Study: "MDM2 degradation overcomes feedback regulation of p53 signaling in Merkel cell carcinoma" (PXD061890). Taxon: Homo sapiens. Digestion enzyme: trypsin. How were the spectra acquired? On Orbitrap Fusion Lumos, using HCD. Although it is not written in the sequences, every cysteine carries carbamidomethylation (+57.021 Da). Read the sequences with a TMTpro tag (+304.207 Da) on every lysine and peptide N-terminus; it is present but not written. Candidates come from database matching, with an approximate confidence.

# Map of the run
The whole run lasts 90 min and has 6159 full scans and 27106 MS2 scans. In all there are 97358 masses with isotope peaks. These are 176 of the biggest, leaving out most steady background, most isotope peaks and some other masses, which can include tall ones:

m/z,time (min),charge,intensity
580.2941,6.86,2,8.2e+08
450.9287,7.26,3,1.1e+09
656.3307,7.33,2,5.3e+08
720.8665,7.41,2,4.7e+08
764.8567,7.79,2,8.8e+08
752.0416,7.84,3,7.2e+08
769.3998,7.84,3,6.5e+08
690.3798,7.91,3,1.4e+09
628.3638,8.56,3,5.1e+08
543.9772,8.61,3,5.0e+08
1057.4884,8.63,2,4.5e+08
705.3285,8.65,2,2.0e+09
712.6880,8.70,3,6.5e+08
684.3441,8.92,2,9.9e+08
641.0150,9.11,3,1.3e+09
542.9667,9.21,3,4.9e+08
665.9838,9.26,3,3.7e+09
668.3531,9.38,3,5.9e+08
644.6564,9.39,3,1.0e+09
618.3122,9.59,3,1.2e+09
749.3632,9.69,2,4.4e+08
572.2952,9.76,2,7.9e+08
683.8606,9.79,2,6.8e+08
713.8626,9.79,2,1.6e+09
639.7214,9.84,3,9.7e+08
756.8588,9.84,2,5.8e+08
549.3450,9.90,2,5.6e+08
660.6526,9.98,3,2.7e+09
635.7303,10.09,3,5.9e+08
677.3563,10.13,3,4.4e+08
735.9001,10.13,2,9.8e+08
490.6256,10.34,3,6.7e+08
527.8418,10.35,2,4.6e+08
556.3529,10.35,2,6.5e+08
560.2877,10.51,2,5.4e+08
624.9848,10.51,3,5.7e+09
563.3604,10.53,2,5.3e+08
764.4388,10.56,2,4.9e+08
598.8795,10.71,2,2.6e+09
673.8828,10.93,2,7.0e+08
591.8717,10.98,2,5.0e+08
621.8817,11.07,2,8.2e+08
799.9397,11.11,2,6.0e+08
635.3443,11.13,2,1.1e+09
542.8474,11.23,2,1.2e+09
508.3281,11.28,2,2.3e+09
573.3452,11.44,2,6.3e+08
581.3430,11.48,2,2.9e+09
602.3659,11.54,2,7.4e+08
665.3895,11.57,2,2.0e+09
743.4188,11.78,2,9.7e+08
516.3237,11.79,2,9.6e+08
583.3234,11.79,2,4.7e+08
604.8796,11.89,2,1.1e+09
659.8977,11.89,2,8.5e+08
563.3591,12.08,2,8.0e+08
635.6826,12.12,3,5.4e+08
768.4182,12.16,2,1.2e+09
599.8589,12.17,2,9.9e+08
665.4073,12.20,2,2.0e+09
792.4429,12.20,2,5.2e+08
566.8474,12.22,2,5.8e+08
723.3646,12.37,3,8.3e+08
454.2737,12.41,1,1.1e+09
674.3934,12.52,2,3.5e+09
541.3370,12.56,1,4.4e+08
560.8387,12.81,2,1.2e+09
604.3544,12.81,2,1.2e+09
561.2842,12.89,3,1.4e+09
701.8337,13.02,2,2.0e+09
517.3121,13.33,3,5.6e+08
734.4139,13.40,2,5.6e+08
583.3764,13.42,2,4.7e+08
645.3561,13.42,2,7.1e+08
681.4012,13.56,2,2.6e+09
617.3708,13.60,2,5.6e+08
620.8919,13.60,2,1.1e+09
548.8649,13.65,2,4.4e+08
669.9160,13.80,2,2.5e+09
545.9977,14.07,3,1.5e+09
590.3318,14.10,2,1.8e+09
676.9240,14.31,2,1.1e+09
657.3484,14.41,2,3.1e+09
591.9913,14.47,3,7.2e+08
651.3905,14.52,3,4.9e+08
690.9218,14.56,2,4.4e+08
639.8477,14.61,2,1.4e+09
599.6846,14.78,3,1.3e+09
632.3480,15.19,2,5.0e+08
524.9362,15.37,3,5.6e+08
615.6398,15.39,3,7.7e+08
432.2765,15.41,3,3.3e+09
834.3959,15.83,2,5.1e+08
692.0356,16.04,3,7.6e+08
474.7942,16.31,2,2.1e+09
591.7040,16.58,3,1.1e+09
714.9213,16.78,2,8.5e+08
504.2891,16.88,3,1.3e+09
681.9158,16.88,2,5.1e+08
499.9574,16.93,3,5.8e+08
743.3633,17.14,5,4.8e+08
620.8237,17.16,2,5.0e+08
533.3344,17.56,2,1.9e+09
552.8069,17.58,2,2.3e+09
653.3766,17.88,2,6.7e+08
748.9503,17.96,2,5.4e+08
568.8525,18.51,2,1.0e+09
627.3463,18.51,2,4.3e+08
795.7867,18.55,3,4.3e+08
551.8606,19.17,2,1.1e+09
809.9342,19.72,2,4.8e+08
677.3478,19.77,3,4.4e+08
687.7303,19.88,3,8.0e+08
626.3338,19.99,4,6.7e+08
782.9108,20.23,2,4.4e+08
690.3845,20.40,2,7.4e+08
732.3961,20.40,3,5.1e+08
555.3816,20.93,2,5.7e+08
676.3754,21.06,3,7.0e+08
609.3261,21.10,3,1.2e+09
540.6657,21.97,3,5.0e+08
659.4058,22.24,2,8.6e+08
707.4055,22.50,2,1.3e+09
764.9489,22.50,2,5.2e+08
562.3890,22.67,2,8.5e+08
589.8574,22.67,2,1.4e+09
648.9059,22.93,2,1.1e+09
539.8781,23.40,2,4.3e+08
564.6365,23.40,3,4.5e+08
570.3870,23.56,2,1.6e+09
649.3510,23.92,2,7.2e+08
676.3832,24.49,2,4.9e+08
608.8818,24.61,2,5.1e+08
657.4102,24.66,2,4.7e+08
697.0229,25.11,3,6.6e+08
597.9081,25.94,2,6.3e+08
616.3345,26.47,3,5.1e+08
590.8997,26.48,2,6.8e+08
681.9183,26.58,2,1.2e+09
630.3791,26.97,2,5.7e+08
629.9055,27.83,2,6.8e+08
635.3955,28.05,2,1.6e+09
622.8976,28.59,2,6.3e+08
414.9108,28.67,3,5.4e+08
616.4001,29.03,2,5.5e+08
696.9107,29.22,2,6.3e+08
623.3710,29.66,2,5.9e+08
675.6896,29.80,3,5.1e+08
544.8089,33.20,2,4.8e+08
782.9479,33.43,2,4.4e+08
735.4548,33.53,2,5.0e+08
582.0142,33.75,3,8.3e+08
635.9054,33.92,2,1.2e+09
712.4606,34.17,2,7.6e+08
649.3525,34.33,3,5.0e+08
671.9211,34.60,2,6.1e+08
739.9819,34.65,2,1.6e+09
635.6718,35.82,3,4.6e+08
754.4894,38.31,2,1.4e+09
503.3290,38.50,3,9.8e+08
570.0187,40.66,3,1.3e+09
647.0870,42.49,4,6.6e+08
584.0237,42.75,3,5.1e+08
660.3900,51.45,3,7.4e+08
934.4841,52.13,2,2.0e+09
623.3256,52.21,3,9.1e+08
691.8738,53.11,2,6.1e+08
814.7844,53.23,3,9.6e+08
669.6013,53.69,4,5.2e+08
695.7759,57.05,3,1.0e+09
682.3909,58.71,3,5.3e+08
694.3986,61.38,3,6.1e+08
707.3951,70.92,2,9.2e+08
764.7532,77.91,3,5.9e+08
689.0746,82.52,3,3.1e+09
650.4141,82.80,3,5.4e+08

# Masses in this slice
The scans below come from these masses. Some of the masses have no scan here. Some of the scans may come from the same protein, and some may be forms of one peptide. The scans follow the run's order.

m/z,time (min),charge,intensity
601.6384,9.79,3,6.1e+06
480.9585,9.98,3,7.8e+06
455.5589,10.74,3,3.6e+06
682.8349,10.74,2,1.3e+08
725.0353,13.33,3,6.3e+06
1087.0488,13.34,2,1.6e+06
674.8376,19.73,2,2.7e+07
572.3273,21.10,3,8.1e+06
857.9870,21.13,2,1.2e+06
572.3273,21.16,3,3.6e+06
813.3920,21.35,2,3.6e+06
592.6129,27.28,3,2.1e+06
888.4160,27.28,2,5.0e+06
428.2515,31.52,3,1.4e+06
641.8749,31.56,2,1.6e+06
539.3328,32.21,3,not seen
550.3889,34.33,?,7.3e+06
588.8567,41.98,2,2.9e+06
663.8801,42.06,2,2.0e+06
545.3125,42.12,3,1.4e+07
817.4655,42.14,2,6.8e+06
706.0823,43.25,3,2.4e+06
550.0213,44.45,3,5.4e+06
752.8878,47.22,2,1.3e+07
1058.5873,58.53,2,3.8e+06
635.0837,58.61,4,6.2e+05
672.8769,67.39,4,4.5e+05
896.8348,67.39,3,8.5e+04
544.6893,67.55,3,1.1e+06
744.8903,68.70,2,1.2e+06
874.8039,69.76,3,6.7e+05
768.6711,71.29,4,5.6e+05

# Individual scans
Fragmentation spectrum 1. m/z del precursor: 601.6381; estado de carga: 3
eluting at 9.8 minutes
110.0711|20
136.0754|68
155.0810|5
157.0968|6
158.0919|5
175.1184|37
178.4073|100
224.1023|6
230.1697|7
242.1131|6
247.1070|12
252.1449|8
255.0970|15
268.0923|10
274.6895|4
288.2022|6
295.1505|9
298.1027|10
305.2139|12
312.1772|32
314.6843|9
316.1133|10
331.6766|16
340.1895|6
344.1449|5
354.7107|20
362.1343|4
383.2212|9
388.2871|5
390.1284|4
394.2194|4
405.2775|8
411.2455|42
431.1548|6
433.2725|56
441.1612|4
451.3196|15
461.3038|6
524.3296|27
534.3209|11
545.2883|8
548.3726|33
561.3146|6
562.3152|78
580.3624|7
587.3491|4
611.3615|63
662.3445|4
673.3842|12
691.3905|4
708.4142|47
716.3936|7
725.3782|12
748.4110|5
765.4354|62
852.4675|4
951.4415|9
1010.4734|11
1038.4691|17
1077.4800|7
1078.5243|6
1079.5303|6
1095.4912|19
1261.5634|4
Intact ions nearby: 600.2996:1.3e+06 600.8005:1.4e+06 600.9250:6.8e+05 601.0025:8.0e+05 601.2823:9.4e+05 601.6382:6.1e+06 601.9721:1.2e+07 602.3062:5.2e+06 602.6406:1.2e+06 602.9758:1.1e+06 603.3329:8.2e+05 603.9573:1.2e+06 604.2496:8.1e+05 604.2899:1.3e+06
Proposed sequence: no confident match

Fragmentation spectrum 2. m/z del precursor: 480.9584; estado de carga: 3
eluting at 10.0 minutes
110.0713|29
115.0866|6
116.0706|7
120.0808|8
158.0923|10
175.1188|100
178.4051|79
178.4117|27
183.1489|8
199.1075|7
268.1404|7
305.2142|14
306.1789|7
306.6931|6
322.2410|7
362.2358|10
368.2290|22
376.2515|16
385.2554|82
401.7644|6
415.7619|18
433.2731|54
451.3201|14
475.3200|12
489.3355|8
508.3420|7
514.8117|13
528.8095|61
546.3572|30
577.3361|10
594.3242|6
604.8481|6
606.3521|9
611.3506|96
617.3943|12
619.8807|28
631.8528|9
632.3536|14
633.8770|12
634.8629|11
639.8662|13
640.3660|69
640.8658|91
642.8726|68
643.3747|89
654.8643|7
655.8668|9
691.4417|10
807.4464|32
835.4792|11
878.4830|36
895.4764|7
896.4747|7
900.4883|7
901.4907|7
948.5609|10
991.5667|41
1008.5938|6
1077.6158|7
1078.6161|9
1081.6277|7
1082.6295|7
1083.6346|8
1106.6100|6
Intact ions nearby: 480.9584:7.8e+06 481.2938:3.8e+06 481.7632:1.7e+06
Proposed sequence: QLAGRPEPLR (confidence 0.99)
From: Protein tweety homolog 3 (TTYH3, Q9C0H2)
What each peak is: 175.1188 = y1 | 611.3506 = y5 | 385.2554 = y3 | 528.8095 = b7(2+) | 433.2731 = b1 | 991.5667 = y9-17 | 878.4830 = y8-17 | 807.4464 = y7-17 | 546.3572 = b2 | 368.2290 = y3-17 | 415.7619 = b5(2+) | 305.2142 = tag ion | 633.8770 = b9(2+) | 617.3943 = b3 | 577.3361 = b8(2+) | 158.0923 = y1-17 | 306.1789 = y5(2+) | 594.3242 = y5-17 | 1008.5938 = y9

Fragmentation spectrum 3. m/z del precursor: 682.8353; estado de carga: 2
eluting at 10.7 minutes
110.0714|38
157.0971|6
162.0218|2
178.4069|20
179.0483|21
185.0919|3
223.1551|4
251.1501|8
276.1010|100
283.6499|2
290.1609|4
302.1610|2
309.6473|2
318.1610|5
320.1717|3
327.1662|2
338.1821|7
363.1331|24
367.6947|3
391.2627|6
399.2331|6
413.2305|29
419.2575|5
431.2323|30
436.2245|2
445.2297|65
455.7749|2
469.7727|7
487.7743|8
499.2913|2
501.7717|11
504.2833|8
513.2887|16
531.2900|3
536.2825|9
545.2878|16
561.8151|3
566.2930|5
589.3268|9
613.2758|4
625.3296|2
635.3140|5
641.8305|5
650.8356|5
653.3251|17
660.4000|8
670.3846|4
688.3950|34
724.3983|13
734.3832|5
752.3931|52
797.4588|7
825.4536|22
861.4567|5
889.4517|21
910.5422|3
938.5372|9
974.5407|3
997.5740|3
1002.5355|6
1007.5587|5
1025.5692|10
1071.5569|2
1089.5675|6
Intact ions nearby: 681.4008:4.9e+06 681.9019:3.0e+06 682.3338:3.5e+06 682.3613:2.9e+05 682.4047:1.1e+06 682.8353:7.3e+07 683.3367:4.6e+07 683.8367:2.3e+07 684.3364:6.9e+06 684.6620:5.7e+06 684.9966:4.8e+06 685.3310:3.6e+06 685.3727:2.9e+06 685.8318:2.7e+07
Proposed sequence: NM[+15.9949]SVHLSPC (confidence 0.99)
From: Small ribosomal subunit protein uS17 (RPS11, P62280)
What each peak is: 276.1010 = y2 | 445.2297 = b5(2+) | 752.3931 = b4 | 110.0714 = immonium H | 688.3950 = b4-64 | 363.1331 = y3 | 825.4536 = b5-64 | 889.4517 = b5 | 179.0483 = y1 | 653.3251 = b3 | 545.2878 = b7(2+) | 724.3983 = a4 | 501.7717 = b6(2+) | 1025.5692 = b7-64 | 536.2825 = b7-18(2+) | 589.3268 = b3-64 | 938.5372 = b6-64 | 251.1501 = int HL | 338.1821 = int HLS | 157.0971 = int SP-28 | 1002.5355 = b6 | 391.2627 = a1 | 1089.5675 = b7 | 419.2575 = b1 | 650.8356 = prec-64(2+) | 566.2930 = b2 | 861.4567 = a5 | 635.3140 = b3-18 | 734.3832 = b4-18 | 613.2758 = y5 | 223.1551 = int HL-28 | 974.5407 = a6 | 320.1717 = int HLS-18 | 185.0919 = int SP | 436.2245 = b5-18(2+) | 1071.5569 = b7-18 | 625.3296 = a3

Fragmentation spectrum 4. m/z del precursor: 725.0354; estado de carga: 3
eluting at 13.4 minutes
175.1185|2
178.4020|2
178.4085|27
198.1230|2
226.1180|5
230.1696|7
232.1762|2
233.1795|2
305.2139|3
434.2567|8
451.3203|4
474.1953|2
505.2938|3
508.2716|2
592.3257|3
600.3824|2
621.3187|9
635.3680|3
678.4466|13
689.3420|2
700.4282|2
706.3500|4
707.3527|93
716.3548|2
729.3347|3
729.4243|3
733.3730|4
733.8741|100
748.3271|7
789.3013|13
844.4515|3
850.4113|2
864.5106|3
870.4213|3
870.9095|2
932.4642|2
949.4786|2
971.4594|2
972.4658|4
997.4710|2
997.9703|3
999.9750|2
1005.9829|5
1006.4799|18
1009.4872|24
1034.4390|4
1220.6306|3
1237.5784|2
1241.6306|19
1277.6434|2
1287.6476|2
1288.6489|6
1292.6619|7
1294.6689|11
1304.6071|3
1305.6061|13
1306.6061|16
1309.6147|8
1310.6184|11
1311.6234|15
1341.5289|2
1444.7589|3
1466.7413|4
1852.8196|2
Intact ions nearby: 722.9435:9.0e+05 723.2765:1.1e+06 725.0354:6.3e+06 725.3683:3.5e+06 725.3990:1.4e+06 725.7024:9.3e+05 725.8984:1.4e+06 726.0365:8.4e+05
Proposed sequence: EASDPQPEEADGGLK + a sodium ion in place of a proton (+21.982 Da) (site open) (confidence 0.90)
From: F-actin-capping protein subunit alpha-1 (CAPZA1, P52907)
What each peak is: 733.8741 = y11(2+) | 707.3527 = b4 | 1241.6306 = y9 | 678.4466 = y4 | 621.3187 = y9(2+) | 434.2567 = b1 | 226.1180 = int PQ | 1466.7413 = y11 | 451.3203 = y1 | 505.2938 = b2 | 305.2139 = tag ion | 592.3257 = b3 | 870.4213 = y14(2+) | 932.4642 = b6 | 689.3420 = b4-18 | 198.1230 = int PQ-28 | 508.2716 = y7(2+)

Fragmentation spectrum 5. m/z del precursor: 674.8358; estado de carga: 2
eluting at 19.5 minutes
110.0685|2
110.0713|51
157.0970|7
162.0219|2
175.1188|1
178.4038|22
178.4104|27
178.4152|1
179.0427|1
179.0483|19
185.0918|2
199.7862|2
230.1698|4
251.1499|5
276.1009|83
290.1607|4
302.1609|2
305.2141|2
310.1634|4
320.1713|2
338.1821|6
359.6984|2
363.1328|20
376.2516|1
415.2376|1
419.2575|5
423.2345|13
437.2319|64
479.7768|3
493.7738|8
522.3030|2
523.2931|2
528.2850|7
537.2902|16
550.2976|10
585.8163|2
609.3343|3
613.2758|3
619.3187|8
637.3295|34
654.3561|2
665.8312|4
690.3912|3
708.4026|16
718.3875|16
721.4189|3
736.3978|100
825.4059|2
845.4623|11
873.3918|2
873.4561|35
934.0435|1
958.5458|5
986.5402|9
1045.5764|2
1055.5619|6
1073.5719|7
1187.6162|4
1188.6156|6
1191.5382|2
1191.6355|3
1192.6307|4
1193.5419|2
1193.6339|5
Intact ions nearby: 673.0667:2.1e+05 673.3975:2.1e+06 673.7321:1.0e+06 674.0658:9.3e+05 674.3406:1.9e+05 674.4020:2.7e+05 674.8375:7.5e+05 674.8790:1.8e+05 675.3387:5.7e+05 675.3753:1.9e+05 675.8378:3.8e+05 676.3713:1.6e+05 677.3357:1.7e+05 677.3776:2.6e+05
Relative to scan 3, this peptide measures about 16.00 Da lighter. The peaks in common include that scan's b1, y1, y2, y3 and y5. Shifted by that mass, divided by the ion's charge: that scan's b2 to 550.2976, b3 to 637.3295, b4 to 736.3978, b5 to 873.4561, b5(2+) to 437.2319.
Proposed sequence: NMSVHLSPC (confidence 0.99)
From: Small ribosomal subunit protein uS17 (RPS11, P62280)
What each peak is: 736.3978 = b4 | 276.1009 = y2 | 437.2319 = b5(2+) | 110.0713 = immonium H | 873.4561 = b5 | 637.3295 = b3 | 363.1328 = y3 | 179.0483 = y1 | 537.2902 = b7(2+) | 708.4026 = a4 | 718.3875 = b4-18 | 845.4623 = a5 | 550.2976 = b2 | 986.5402 = b6 | 619.3187 = b3-18 | 493.7738 = b6(2+) | 1073.5719 = b7 | 528.2850 = b7-18(2+) | 157.0970 = int SP-28 | 1055.5619 = b7-18 | 338.1821 = int HLS | 251.1499 = int HL | 419.2575 = b1 | 958.5458 = a6 | 665.8312 = prec-18(2+) | 613.2758 = y5 | 609.3343 = a3 | 320.1713 = int HLS-18 | 522.3030 = a2 | 185.0918 = int SP | 305.2141 = tag ion | 585.8163 = b8(2+) | 1045.5764 = a7

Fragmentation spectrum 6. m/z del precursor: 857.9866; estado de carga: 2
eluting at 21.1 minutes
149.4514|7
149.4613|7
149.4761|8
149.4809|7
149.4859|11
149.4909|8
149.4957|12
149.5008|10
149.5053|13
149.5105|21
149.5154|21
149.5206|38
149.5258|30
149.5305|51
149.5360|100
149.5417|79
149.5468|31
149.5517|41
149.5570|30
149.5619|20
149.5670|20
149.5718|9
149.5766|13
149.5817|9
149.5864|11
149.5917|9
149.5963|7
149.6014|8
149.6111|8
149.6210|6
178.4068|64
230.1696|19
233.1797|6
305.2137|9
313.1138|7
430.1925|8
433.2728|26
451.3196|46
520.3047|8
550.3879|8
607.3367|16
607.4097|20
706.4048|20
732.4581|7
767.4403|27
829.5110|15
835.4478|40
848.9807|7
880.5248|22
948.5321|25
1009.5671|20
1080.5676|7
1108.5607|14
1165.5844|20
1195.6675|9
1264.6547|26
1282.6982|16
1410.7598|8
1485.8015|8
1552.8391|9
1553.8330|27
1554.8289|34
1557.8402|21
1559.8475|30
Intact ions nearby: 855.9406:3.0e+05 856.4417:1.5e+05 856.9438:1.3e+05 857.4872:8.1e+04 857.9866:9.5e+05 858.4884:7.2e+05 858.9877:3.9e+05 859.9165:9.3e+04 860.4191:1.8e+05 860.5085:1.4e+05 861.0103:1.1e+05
Proposed sequence: QSSVELCGVK (confidence 0.99)
From: Probable ATP-dependent RNA helicase DDX59 (DDX59, Q5T1V6)
What each peak is: 451.3196 = y1 | 835.4478 = b5 | 767.4403 = y4 | 433.2728 = b1 | 1264.6547 = b9 | 948.5321 = b6 | 880.5248 = y5 | 1009.5671 = y6 | 607.4097 = y3 | 706.4048 = b4 | 1165.5844 = b8 | 1282.6982 = y9 | 607.3367 = b3 | 1108.5607 = b7 | 1195.6675 = y8 | 305.2137 = tag ion | 520.3047 = b2 | 550.3879 = y2 | 848.9807 = prec-18(2+) | 1080.5676 = a7

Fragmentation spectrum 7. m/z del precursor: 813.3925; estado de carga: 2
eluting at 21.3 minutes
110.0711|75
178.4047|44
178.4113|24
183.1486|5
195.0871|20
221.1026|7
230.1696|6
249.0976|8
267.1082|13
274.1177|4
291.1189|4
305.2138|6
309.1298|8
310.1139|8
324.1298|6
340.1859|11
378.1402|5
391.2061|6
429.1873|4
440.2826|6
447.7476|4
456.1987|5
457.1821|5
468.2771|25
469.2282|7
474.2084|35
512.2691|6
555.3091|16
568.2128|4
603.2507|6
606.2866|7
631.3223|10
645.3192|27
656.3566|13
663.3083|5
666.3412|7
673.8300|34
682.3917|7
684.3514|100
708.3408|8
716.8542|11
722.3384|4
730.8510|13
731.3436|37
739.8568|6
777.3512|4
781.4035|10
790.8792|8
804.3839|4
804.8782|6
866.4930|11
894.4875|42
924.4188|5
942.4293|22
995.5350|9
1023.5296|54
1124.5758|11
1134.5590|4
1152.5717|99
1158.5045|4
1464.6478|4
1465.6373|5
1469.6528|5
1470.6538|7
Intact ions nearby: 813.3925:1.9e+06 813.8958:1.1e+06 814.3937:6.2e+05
Proposed sequence: YSEPLEEHGNF (confidence 0.99)
From: Splicing factor 3B subunit 3 (SF3B3, Q15393)
What each peak is: 684.3514 = b3 | 1152.5717 = b7 | 110.0711 = immonium H | 1023.5296 = b6 | 894.4875 = b5 | 474.2084 = y4 | 673.8300 = b9(2+) | 645.3192 = b8(2+) | 468.2771 = b1 | 942.4293 = y8 | 195.0871 = int HG | 555.3091 = b2 | 730.8510 = b10(2+) | 267.1082 = int EH | 656.3566 = a3 | 1124.5758 = a7 | 340.1859 = int EPL | 866.4930 = a5 | 781.4035 = b4 | 995.5350 = a6 | 309.1298 = int HGN | 249.0976 = int EH-18 | 666.3412 = b3-18 | 469.2282 = int EPLE | 606.2866 = int PLEEH | 305.2138 = tag ion | 324.1298 = int EHG | 603.2507 = y5 | 804.8782 = prec-17(2+) | 440.2826 = a1 | 924.4188 = y8-18 | 663.3083 = int PLEEHG | 457.1821 = y4-17 | 456.1987 = y4-18 | 722.3384 = b10-17(2+) | 1158.5045 = y10 | 1134.5590 = b7-18 | 804.3839 = prec-18(2+)

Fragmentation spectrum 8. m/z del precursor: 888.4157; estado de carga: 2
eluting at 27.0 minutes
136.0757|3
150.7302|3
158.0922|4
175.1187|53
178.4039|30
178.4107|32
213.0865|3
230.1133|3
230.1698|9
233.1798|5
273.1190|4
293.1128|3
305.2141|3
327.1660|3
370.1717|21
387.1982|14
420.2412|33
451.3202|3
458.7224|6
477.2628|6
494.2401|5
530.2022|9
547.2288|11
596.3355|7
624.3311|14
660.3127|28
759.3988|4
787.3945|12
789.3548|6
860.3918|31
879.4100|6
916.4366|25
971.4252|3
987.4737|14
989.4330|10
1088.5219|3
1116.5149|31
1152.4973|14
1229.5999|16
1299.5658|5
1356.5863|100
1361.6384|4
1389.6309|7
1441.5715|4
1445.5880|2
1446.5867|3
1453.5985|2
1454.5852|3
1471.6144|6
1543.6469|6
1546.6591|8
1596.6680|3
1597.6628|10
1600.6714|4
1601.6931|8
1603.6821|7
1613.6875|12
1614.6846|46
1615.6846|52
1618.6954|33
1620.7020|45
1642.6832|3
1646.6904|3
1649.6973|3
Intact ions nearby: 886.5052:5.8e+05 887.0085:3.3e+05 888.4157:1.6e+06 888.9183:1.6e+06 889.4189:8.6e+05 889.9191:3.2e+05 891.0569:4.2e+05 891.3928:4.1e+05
Proposed sequence: DGFYEAELCPDR (confidence 0.99)
From: Transcription factor p65 (RELA, Q04206)
What each peak is: 1356.5863 = y11 | 175.1187 = y1 | 420.2412 = b1 | 1116.5149 = b7 | 860.3918 = y7 | 660.3127 = y5 | 916.4366 = b5 | 370.1717 = y3-17 | 1229.5999 = b8 | 987.4737 = b6 | 624.3311 = b3 | 387.1982 = y3 | 1152.4973 = y9 | 787.3945 = b4 | 547.2288 = y4 | 989.4330 = y8 | 530.2022 = y4-17 | 1389.6309 = b9 | 596.3355 = a3 | 477.2628 = b2 | 879.4100 = prec-18(2+) | 789.3548 = y6 | 1299.5658 = y10 | 1361.6384 = a9 | 759.3988 = a4 | 158.0922 = y1-17 | 273.1190 = y2-17 | 305.2141 = tag ion | 1088.5219 = a7 | 971.4252 = y8-18 | 213.0865 = int PD | 136.0757 = immonium Y | 293.1128 = int YE

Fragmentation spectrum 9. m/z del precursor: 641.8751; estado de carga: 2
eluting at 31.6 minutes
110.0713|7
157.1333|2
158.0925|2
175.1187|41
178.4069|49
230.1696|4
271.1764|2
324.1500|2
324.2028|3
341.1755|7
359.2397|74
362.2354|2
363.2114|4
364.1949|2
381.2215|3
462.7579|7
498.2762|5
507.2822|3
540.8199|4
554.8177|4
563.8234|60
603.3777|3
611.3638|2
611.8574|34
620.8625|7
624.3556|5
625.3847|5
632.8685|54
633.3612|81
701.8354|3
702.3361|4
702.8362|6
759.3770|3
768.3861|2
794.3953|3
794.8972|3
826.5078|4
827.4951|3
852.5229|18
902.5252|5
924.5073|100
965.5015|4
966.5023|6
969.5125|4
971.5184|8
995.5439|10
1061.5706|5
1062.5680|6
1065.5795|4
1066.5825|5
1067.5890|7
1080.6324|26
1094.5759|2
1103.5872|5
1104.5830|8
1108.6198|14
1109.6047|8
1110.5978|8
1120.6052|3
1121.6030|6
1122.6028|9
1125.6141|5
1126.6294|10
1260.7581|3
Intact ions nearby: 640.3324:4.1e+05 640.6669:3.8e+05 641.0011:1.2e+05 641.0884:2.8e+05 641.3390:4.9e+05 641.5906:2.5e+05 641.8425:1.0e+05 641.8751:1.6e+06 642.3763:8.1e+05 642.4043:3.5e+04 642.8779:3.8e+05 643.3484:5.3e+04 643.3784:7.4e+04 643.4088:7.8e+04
Proposed sequence: GAVAIADAIR and a sodium ion in place of a proton (+21.982 Da), position not fixed by the fragments (confidence 0.90)
From: Ran GTPase-activating protein 1 (RANGAP1, P46060)
What each peak is: 924.5073 = b7 | 633.3612 = prec-17(2+) | 359.2397 = y3 | 632.8685 = prec-18(2+) | 175.1187 = y1 | 1080.6324 = a9 | 1108.6198 = b9 | 995.5439 = b8 | 603.3777 = b4 | 158.0925 = y1-17 | 362.2354 = b1 | 271.1764 = y2-17

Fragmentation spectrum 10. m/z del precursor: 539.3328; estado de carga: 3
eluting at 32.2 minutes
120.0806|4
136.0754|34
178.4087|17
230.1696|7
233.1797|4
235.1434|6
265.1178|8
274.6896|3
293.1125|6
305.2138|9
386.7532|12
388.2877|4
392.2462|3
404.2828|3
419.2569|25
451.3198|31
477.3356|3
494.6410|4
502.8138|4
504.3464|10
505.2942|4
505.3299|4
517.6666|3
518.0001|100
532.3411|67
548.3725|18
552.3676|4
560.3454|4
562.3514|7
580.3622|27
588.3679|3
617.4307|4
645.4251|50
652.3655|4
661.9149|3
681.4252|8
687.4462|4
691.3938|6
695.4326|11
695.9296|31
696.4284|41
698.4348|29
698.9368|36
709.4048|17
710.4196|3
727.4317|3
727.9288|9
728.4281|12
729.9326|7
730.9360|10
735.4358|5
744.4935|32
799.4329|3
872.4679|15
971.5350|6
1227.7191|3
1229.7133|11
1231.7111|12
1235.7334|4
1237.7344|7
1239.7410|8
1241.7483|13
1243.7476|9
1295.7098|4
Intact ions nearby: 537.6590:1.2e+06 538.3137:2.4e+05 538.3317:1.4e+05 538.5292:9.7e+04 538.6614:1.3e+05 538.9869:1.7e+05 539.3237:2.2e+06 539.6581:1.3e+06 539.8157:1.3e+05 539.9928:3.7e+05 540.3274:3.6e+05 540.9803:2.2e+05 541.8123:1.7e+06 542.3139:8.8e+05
Proposed sequence: SLM[+15.9949]FIRPK (confidence 0.90)
From: Protein Jade-1 (JADE1, Q6IE81)
What each peak is: 518.0001 = prec-64(3+) | 451.3198 = y1 | 548.3725 = y2 | 305.2138 = tag ion | 735.4358 = b4-64 | 652.3655 = b3 | 505.3299 = b2 | 687.4462 = y3-17 | 120.0806 = immonium F | 588.3679 = b3-64 | 274.6896 = y2(2+) | 799.4329 = b4 | 477.3356 = a2 | 392.2462 = b1

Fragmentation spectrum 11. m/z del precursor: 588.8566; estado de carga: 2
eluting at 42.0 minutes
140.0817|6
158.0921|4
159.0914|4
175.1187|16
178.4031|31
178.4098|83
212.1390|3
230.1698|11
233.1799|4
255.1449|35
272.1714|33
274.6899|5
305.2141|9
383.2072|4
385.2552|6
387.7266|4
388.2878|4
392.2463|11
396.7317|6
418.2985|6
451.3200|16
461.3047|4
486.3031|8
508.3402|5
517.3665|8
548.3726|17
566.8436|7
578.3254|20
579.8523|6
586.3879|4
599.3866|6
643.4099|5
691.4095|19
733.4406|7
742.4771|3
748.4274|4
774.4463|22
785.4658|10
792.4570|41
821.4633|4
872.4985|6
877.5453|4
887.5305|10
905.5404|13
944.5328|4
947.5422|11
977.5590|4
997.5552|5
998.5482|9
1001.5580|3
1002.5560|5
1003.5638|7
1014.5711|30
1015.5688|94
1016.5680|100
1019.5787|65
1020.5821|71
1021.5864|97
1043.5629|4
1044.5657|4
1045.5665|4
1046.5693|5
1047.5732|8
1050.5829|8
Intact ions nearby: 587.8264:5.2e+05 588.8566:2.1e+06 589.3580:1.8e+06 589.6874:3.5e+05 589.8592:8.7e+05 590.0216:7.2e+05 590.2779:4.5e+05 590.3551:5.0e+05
Proposed sequence: SWITIPR (confidence 0.99)
From: Centromere protein C (CENPC, Q03188)
What each peak is: 792.4570 = b4 | 255.1449 = y2-17 | 272.1714 = y2 | 774.4463 = b4-18 | 578.3254 = b2 | 691.4095 = b3 | 175.1187 = y1 | 905.5404 = b5 | 392.2463 = b1 | 785.4658 = y6 | 887.5305 = b5-18 | 305.2141 = tag ion | 486.3031 = y4 | 599.3866 = y5 | 385.2552 = y3 | 579.8523 = prec-18(2+) | 158.0921 = y1-17 | 159.0914 = immonium W | 877.5453 = a5

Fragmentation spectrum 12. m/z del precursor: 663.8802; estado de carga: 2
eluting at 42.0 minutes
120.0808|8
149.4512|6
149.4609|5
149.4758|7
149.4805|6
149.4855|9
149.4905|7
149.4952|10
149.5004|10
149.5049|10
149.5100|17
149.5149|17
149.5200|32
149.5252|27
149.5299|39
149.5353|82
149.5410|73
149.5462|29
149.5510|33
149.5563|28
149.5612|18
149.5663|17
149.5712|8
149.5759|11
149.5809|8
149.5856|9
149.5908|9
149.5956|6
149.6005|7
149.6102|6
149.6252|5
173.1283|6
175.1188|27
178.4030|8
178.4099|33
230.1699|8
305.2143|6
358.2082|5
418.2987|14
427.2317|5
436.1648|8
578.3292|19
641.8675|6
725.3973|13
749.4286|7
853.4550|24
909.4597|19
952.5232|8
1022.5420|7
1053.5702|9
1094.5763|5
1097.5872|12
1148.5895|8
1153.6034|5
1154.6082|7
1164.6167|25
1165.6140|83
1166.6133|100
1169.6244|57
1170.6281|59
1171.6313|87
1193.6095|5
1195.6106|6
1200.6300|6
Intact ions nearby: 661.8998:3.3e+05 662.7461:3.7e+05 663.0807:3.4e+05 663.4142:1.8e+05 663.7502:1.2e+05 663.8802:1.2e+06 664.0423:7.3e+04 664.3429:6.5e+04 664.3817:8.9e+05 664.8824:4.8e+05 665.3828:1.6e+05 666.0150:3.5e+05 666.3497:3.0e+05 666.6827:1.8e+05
Proposed sequence: LCFQVTVR (confidence 0.90)
From: Transcription factor p65 (RELA, Q04206)
What each peak is: 175.1188 = y1 | 853.4550 = b4 | 909.4597 = y7 | 578.3292 = b2 | 418.2987 = b1 | 725.3973 = b3 | 1053.5702 = b6 | 120.0808 = immonium F | 952.5232 = b5 | 749.4286 = y6 | 305.2143 = tag ion | 358.2082 = y3-17

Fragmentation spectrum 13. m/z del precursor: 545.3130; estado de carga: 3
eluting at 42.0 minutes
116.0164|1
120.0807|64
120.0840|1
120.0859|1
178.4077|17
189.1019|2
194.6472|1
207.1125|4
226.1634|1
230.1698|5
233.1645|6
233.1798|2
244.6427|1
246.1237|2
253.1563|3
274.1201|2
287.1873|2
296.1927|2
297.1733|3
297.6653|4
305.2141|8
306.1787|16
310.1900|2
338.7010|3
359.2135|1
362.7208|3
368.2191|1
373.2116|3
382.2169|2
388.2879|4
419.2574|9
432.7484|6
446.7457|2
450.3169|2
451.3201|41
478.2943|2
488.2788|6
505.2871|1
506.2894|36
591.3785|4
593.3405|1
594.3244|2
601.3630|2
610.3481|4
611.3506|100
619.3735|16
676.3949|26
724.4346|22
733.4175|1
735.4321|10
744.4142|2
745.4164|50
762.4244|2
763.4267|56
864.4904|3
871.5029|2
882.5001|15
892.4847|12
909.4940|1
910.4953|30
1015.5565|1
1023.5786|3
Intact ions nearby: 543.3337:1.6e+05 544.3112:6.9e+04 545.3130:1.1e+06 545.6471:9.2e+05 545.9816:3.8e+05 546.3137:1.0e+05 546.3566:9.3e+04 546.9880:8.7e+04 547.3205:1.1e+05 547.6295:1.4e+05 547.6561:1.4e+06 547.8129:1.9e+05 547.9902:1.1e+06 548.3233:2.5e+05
Proposed sequence: NSLGSFICK (confidence 0.99)
From: Mediator of RNA polymerase II transcription subunit 8 (MED8, Q96G25)
What each peak is: 611.3506 = y2 | 120.0807 = immonium F | 763.4267 = b5 | 745.4164 = b5-18 | 451.3201 = y1 | 506.2894 = b2 | 910.4953 = b6 | 676.3949 = b4 | 724.4346 = y3 | 619.3735 = b3 | 306.1787 = y2(2+) | 882.5001 = a6 | 892.4847 = b6-18 | 735.4321 = a5 | 419.2574 = b1 | 305.2141 = tag ion | 488.2788 = b2-18 | 591.3785 = a3 | 297.6653 = y2-17(2+) | 1023.5786 = b7 | 362.7208 = y3(2+) | 601.3630 = b3-18 | 478.2943 = a2 | 871.5029 = y4 | 594.3244 = y2-17 | 274.1201 = int IC | 593.3405 = y2-18 | 226.1634 = y1(2+) | 1015.5565 = y6

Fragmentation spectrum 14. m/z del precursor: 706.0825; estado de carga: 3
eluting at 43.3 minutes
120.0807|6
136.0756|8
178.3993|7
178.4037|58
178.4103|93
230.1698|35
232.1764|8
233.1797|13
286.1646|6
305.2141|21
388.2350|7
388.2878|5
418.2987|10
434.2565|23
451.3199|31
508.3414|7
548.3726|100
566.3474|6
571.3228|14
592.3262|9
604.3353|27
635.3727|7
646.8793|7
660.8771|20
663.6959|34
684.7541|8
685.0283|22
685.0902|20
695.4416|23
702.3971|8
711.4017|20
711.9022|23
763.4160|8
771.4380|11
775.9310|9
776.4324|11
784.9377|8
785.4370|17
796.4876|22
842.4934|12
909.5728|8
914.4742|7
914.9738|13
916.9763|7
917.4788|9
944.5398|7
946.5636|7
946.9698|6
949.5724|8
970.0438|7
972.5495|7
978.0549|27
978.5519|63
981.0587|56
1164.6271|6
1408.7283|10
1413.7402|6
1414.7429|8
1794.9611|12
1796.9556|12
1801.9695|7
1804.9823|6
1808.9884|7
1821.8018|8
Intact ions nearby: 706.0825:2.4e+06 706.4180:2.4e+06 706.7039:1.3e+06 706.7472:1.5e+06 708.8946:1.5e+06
Proposed sequence: no reliable match

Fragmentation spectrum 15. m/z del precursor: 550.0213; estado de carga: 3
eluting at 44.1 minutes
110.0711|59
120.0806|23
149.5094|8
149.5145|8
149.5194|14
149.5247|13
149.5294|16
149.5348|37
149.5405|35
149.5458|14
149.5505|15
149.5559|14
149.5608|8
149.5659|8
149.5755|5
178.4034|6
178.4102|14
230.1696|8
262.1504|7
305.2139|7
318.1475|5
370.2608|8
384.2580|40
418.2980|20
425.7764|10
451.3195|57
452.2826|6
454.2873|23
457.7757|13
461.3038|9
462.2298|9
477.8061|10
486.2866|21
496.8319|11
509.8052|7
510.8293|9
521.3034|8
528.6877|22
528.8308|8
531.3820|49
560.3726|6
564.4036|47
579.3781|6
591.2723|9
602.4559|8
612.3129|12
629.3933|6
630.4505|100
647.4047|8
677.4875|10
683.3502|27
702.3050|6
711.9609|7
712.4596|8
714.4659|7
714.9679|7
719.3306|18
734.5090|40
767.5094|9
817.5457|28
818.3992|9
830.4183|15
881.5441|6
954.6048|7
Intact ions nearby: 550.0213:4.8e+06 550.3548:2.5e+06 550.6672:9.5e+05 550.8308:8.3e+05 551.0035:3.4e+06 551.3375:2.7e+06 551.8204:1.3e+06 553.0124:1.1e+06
Proposed sequence: LLVHM[+15.9949]GLLK (confidence 0.99)
From: Ran GTPase-activating protein 1 (RANGAP1, P46060)
What each peak is: 630.4505 = b3 | 110.0711 = immonium H | 451.3195 = y1 | 531.3820 = b2 | 564.4036 = y2 | 734.5090 = y4 | 384.2580 = b4(2+) | 817.5457 = y5-64 | 528.6877 = prec-64(3+) | 486.2866 = b6(2+) | 418.2980 = b1 | 457.7757 = b5(2+) | 677.4875 = y3 | 477.8061 = y6-64(2+) | 767.5094 = b4 | 602.4559 = a3 | 305.2139 = tag ion | 954.6048 = y6-64 | 509.8052 = y6(2+) | 881.5441 = y5 | 318.1475 = int M[+15.9949]GL

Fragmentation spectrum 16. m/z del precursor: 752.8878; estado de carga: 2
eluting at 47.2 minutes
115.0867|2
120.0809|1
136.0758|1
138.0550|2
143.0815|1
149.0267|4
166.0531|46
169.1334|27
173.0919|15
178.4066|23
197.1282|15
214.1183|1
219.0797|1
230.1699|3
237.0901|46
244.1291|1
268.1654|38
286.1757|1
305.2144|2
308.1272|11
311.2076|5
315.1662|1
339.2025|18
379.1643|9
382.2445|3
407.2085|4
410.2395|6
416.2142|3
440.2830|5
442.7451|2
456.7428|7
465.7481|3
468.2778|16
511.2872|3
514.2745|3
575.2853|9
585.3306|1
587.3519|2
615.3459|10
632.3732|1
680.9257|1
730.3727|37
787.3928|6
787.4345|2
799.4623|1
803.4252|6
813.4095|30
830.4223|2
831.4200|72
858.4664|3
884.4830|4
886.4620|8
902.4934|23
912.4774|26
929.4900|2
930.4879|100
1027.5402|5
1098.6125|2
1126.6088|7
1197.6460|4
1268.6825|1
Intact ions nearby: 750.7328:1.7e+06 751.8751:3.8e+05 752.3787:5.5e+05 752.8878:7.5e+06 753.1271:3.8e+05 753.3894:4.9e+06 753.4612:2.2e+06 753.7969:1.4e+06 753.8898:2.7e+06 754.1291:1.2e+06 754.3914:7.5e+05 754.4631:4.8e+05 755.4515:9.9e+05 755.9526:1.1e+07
Proposed sequence: YFDTVPVAAAM[+15.9949] (confidence 0.99)
From: Splicing factor 3B subunit 3 (SF3B3, Q15393)
What each peak is: 930.4879 = b5 | 831.4200 = b4 | 237.0901 = y2 | 166.0531 = y1 | 268.1654 = int PVA | 730.3727 = b3 | 813.4095 = b4-18 | 169.1334 = int VP-28 | 912.4774 = b5-18 | 902.4934 = a5 | 339.2025 = int PVAA | 468.2778 = b1 | 197.1282 = int VP | 173.0919 = y2-64 | 308.1272 = y3 | 615.3459 = b2 | 575.2853 = y6 | 379.1643 = y4 | 1126.6088 = b7 | 410.2395 = int PVAAA | 803.4252 = a4 | 440.2830 = a1 | 1027.5402 = b6 | 1197.6460 = b8 | 511.2872 = y6-64 | 115.0867 = int AA-28 | 305.2144 = tag ion | 1098.6125 = a7 | 587.3519 = a2 | 244.1291 = y3-64 | 1268.6825 = b9 | 143.0815 = int AA | 214.1183 = int AAA | 219.0797 = y2-18 | 136.0758 = immonium Y | 315.1662 = y4-64 | 120.0809 = immonium F

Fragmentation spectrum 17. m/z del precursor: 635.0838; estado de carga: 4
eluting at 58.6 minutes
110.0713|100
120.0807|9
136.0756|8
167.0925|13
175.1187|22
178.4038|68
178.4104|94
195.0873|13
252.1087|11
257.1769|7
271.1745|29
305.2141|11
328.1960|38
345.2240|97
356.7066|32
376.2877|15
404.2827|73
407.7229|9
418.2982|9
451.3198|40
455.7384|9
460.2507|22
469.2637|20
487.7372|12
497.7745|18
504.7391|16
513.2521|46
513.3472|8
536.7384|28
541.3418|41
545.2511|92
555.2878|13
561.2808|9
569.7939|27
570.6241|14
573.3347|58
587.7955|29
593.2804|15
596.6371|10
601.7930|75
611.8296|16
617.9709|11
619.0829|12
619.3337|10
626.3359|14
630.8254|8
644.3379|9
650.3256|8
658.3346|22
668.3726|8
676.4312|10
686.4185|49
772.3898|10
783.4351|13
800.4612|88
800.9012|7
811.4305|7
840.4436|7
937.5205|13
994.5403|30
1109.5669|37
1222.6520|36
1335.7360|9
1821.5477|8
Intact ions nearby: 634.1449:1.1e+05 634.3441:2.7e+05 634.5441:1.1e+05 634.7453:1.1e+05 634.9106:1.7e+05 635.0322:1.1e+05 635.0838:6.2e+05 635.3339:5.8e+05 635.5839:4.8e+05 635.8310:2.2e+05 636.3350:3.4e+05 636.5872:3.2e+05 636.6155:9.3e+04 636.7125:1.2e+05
Proposed sequence: VHNGM[+15.9949]DDLILDGHNILDGLR (confidence 0.99)
From: Golgi SNAP receptor complex member 2 (GOSR2, O14653)
What each peak is: 110.0713 = immonium H | 345.2240 = y3 | 545.2511 = b7(2+) | 800.4612 = y7 | 601.7930 = b8(2+) | 404.2827 = b1 | 573.3347 = y5 | 686.4185 = y6 | 541.3418 = b2 | 328.1960 = b3(2+) | 1109.5669 = y10 | 1222.6520 = y11 | 356.7066 = b4(2+) | 994.5403 = y9 | 271.1745 = b2(2+) | 536.7384 = b7-17(2+) | 658.3346 = b9(2+) | 175.1187 = y1 | 460.2507 = y4 | 469.2637 = y8(2+) | 497.7745 = y9(2+) | 611.8296 = y11(2+) | 593.2804 = b8-17(2+) | 376.2877 = a1 | 555.2878 = y10(2+) | 937.5205 = y8 | 195.0873 = int GH | 783.4351 = y7-17 | 167.0925 = int GH-28 | 487.7372 = b6(2+) | 619.0829 = prec-64(4+) | 252.1087 = int HN | 617.9709 = b14(3+) | 305.2141 = tag ion | 619.3337 = prec-64(4+) iso1 | 772.3898 = b11(2+) | 1335.7360 = y12 | 668.3726 = y12(2+) | 513.3472 = a2 | 630.8254 = prec-17(4+) | 800.9012 = b12(2+)

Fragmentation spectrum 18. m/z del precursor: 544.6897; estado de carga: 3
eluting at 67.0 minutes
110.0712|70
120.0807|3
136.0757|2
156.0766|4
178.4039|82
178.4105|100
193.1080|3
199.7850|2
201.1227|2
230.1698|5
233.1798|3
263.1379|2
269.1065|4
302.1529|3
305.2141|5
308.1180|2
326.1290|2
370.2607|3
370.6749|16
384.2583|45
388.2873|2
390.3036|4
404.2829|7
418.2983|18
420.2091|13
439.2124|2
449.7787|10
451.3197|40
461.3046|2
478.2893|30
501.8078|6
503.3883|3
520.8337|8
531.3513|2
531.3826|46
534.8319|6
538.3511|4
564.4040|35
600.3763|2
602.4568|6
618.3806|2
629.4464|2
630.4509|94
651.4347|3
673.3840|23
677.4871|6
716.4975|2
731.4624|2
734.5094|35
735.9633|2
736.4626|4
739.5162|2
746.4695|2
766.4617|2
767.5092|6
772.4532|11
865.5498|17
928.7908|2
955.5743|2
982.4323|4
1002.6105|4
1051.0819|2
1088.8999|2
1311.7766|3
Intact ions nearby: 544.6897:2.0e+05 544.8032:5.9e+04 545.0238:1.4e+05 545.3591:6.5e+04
Against scan 15, the neutral mass is about 15.99 Da lighter. Shared peaks include scan 15's b2, b3, b4, b4(2+), y1, y2, y3 and y4. Moved by the same mass, divided by the ion's charge: that scan's b5(2+) to 449.7787, b6(2+) to 478.2893, y5 to 865.5498, y6(2+) to 501.8078.
Proposed sequence: LLVHMGLLK (confidence 0.99)
From: Ran GTPase-activating protein 1 (RANGAP1, P46060)
What each peak is: 630.4509 = b3 | 110.0712 = immonium H | 531.3826 = b2 | 384.2583 = b4(2+) | 451.3197 = y1 | 564.4040 = y2 | 734.5094 = y4 | 478.2893 = b6(2+) | 418.2983 = b1 | 865.5498 = y5 | 449.7787 = b5(2+) | 767.5092 = b4 | 602.4568 = a3 | 677.4871 = y3 | 501.8078 = y6(2+) | 534.8319 = b7(2+) | 305.2141 = tag ion | 1002.6105 = y6 | 269.1065 = int HM | 390.3036 = a1 | 302.1529 = int MGL | 503.3883 = a2 | 739.5162 = a4 | 955.5743 = b6 | 326.1290 = int HMG | 716.4975 = y4-18 | 439.2124 = int HMGL

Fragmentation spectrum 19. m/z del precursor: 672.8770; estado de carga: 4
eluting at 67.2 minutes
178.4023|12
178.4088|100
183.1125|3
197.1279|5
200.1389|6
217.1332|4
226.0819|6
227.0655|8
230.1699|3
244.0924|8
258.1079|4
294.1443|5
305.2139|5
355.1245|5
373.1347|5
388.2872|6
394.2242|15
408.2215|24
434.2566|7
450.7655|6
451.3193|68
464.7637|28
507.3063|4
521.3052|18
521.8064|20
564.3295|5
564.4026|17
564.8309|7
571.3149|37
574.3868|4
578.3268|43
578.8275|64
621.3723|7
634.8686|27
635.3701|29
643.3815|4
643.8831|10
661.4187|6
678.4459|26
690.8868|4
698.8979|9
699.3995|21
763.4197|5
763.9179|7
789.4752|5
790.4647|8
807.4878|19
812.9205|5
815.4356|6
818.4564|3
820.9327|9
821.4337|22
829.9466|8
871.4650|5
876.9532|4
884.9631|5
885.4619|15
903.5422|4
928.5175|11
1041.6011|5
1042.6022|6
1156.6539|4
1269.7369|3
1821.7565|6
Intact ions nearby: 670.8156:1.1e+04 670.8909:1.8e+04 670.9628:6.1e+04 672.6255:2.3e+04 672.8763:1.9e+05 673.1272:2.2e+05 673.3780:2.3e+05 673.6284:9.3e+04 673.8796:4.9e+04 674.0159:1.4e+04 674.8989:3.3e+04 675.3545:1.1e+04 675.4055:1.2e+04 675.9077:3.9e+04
Proposed sequence: EHPFILNLQEDQIENLK (confidence 0.99)
From: Probable ATP-dependent RNA helicase DDX59 (DDX59, Q5T1V6)
What each peak is: 451.3193 = y1 | 578.3268 = b7(2+) | 571.3149 = b2 | 635.3701 = b8(2+) iso1 | 464.7637 = b5(2+) | 634.8686 = b8(2+) | 678.4459 = y3 | 408.2215 = b4(2+) | 521.8064 = b6(2+) iso1 | 807.4878 = y4 | 521.3052 = b6(2+) | 564.4026 = y2 | 928.5175 = b5 | 698.8979 = b9(2+) | 820.9327 = b11(2+) | 790.4647 = y4-17 | 244.0924 = int DQ | 434.2566 = b1 | 763.9179 = b10(2+) iso1 | 815.4356 = b4 | 661.4187 = y3-17 | 1042.6022 = b6 iso1 | 305.2139 = tag ion | 763.4197 = b10(2+) | 373.1347 = int QED | 355.1245 = int QED-18 | 884.9631 = b12(2+) | 1041.6011 = b6 | 789.4752 = y4-18 | 903.5422 = y5-17 | 258.1079 = int QE

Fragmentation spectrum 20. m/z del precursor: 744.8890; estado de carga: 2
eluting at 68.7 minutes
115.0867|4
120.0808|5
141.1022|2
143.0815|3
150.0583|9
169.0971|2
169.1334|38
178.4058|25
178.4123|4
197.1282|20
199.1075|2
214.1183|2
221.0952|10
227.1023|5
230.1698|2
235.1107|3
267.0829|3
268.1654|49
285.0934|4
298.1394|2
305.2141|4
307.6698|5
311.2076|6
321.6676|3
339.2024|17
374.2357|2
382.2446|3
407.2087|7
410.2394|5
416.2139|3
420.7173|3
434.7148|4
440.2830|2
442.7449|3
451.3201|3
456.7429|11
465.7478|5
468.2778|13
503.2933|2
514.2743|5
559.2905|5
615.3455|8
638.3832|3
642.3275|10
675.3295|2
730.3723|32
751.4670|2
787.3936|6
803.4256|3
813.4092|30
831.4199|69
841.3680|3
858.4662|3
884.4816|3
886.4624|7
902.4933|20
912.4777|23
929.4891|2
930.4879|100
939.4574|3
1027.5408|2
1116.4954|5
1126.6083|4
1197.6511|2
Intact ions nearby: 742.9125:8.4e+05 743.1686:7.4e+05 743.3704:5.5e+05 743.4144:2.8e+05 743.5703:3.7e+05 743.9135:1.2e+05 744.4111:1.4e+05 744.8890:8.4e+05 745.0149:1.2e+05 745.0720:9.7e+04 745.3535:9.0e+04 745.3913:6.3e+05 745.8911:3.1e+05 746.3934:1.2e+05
Against scan 16, this peptide measures about 16.00 Da lighter. The peaks in common include scan 16's b1, b2, b3, b4, b5, b6, b7 and b8. Shifted by that mass: that scan's y1 to 150.0583, y2 to 221.0952, y6 to 559.2905.
Proposed sequence: YFDTVPVAAAM (confidence 0.99)
From: Splicing factor 3B subunit 3 (SF3B3, Q15393)
What each peak is: 930.4879 = b5 | 831.4199 = b4 | 268.1654 = int PVA | 169.1334 = int VP-28 | 730.3723 = b3 | 813.4092 = b4-18 | 912.4777 = b5-18 | 902.4933 = a5 | 197.1282 = int VP | 339.2024 = int PVAA | 468.2778 = b1 | 221.0952 = y2 | 150.0583 = y1 | 615.3455 = b2 | 120.0808 = immonium F | 410.2394 = int PVAAA | 559.2905 = y6 | 115.0867 = int AA-28 | 305.2141 = tag ion | 1126.6083 = b7 | 803.4256 = a4 | 143.0815 = int AA | 440.2830 = a1 | 1027.5408 = b6 | 1197.6511 = b8 | 214.1183 = int AAA

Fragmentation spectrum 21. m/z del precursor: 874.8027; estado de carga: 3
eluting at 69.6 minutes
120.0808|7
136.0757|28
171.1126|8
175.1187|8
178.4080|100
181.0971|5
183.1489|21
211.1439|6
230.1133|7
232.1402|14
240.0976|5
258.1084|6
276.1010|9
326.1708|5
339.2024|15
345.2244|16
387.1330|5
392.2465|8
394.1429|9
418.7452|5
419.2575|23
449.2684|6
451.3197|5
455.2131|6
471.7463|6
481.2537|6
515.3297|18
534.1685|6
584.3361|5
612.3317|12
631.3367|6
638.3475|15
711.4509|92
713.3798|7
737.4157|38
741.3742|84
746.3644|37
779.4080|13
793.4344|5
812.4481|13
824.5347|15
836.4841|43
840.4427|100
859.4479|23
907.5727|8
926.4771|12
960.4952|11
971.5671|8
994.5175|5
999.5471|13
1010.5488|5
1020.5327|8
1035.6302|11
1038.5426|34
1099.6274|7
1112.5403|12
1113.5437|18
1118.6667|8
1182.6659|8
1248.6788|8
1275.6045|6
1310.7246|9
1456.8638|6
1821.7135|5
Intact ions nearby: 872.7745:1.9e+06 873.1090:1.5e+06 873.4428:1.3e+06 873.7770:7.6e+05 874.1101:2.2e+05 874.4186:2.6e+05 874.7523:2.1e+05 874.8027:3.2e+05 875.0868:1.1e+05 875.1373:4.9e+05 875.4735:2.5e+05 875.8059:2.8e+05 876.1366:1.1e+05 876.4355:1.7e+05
Proposed sequence: SGYEVPTPIQM[+15.9949]QM[+15.9949]IPVGLLGR (confidence 0.99)
From: Probable ATP-dependent RNA helicase DDX59 (DDX59, Q5T1V6)
What each peak is: 840.4427 = b5 | 711.4509 = y7 | 741.3742 = b4 | 1038.5426 = b7 | 136.0757 = immonium Y | 183.1489 = int PI-28 | 515.3297 = y5 | 345.2244 = y3 | 824.5347 = y8 | 339.2024 = int PIQ | 232.1402 = y2 | 812.4481 = a5 | 612.3317 = b3 | 1035.6302 = y10-64 | 1310.7246 = y12-64 | 276.1010 = int QM[+15.9949] | 907.5727 = y9-64 | 971.5671 = y9 | 175.1187 = y1 | 1248.6788 = b9 | 1020.5327 = b7-18 | 171.1126 = int GL | 1182.6659 = y11-64 | 392.2465 = b1 | 713.3798 = a4 | 1099.6274 = y10 | 211.1439 = int PI | 449.2684 = b2 | 326.1708 = int EVP | 584.3361 = a3 | 1010.5488 = a7

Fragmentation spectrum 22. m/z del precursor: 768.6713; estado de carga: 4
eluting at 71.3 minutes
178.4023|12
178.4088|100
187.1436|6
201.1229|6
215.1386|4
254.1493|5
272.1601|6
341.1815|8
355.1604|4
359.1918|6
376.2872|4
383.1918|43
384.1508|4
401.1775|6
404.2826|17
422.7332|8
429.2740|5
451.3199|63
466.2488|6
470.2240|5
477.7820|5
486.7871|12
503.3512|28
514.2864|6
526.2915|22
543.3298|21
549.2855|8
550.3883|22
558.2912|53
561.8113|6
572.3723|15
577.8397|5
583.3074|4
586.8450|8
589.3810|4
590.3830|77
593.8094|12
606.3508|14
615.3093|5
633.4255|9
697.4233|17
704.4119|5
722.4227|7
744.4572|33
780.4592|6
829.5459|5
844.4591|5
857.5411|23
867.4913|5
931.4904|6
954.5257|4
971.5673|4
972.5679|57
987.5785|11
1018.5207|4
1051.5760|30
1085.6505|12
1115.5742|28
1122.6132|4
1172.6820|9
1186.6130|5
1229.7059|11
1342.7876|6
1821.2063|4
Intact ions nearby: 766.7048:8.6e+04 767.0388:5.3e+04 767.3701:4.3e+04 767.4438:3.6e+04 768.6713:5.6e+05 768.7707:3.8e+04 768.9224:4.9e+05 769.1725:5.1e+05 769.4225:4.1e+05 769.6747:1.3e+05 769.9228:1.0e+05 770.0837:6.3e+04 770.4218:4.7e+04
Proposed sequence: VVSPGIDLSGLTLQSNAPSSM[+15.9949]M[+15.9949]VK (confidence 0.99)
From: Mothers against decapentaplegic homolog 4 (SMAD4, Q13485)
What each peak is: 590.3830 = b3 | 451.3199 = y1 | 972.5679 = b7 | 558.2912 = y7(2+) | 383.1918 = int PGID | 744.4572 = b5 | 1051.5760 = y7-64 | 503.3512 = b2 | 1115.5742 = y7 | 857.5411 = b6 | 550.3883 = y2 | 526.2915 = y7-64(2+) | 404.2826 = b1 | 697.4233 = y3 | 572.3723 = b3-18 | 1085.6505 = b8 | 593.8094 = y8(2+) | 1229.7059 = b10 | 1172.6820 = b9 | 633.4255 = y3-64 | 549.2855 = y7-18(2+) | 341.1815 = int VSPG | 422.7332 = y4(2+) | 187.1436 = int LT-28 | 201.1229 = int LS | 272.1601 = int GLT | 780.4592 = y4-64 | 931.4904 = y5 | 466.2488 = y5(2+) | 1342.7876 = b11 | 561.8113 = y8-64(2+) | 359.1918 = int SGLT | 401.1775 = int QSNA | 844.4591 = y4 | 1186.6130 = y8 | 867.4913 = y5-64 | 254.1493 = int GLT-18 | 829.5459 = a6 | 1018.5207 = y6 | 376.2872 = a1 | 954.5257 = y6-64 | 1122.6132 = y8-64 | 215.1386 = int LT | 583.3074 = int PGIDLS

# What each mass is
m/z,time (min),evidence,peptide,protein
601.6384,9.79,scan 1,unlabelled,-
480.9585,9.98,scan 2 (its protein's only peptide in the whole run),QLAGRPEPLR,TTYH3 (rests on one peptide)
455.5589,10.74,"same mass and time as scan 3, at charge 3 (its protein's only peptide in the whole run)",NM[+15.9949]SVHLSPC,RPS11 (rests on one peptide)
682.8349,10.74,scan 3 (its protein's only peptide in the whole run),NM[+15.9949]SVHLSPC,RPS11 (rests on one peptide)
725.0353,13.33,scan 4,EASDPQPEEADGGLK with a sodium ion in place of a proton (+21.982 Da); the site is not settled,CAPZA1
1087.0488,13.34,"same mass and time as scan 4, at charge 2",EASDPQPEEADGGLK with a sodium ion in place of a proton (+21.982 Da); the site is not settled,CAPZA1
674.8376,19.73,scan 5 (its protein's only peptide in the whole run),NMSVHLSPC,RPS11 (rests on one peptide)
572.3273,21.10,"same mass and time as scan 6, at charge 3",QSSVELCGVK,DDX59
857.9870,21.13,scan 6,QSSVELCGVK,DDX59
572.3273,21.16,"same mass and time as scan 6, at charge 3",QSSVELCGVK,DDX59
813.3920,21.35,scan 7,YSEPLEEHGNF,SF3B3
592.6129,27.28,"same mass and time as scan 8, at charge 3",DGFYEAELCPDR,RELA
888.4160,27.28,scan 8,DGFYEAELCPDR,RELA
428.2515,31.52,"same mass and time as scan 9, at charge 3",GAVAIADAIR with a sodium ion in place of a proton (+21.982 Da); the site is not settled,RANGAP1
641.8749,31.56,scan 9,GAVAIADAIR + a sodium ion in place of a proton (+21.982 Da) (site open),RANGAP1
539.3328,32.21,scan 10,SLM[+15.9949]FIRPK,JADE1
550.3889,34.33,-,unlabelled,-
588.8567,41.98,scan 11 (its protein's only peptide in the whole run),SWITIPR,CENPC (rests on one peptide)
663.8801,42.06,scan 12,LCFQVTVR,RELA
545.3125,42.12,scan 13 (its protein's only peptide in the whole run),NSLGSFICK,MED8 (rests on one peptide)
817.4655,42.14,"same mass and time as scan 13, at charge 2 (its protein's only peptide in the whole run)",NSLGSFICK,MED8 (rests on one peptide)
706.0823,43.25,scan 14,unlabelled,-
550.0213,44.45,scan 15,LLVHM[+15.9949]GLLK,RANGAP1
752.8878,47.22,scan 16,YFDTVPVAAAM[+15.9949],SF3B3
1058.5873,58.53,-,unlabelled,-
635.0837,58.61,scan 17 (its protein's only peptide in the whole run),VHNGM[+15.9949]DDLILDGHNILDGLR,GOSR2 (rests on one peptide)
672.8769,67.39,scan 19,EHPFILNLQEDQIENLK,DDX59
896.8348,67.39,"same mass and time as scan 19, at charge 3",EHPFILNLQEDQIENLK,DDX59
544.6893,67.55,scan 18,LLVHMGLLK,RANGAP1
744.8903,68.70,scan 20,YFDTVPVAAAM,SF3B3
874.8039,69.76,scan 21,SGYEVPTPIQM[+15.9949]QM[+15.9949]IPVGLLGR,DDX59
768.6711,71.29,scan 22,VVSPGIDLSGLTLQSNAPSSM[+15.9949]M[+15.9949]VK,SMAD4

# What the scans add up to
- Scans 6, 19 and 21: 3 peptides of Probable ATP-dependent RNA helicase DDX59 (DDX59, Q5T1V6). These scans cover residues 170-186, 221-241 and 339-348 of its 619 residues.
- Scans 7, 16 and 20: 2 peptides of Splicing factor 3B subunit 3 (SF3B3, Q15393). These scans cover residues 224-234 and 329-339 of its 1217 residues.
- Scans 8 and 12: 2 peptides of Transcription factor p65 (RELA, Q04206). These scans cover residues 97-108 and 159-166 of its 551 residues.
- Scans 9, 15 and 18: 2 peptides of Ran GTPase-activating protein 1 (RANGAP1, P46060). These scans cover residues 280-289 and 516-524 of its 587 residues.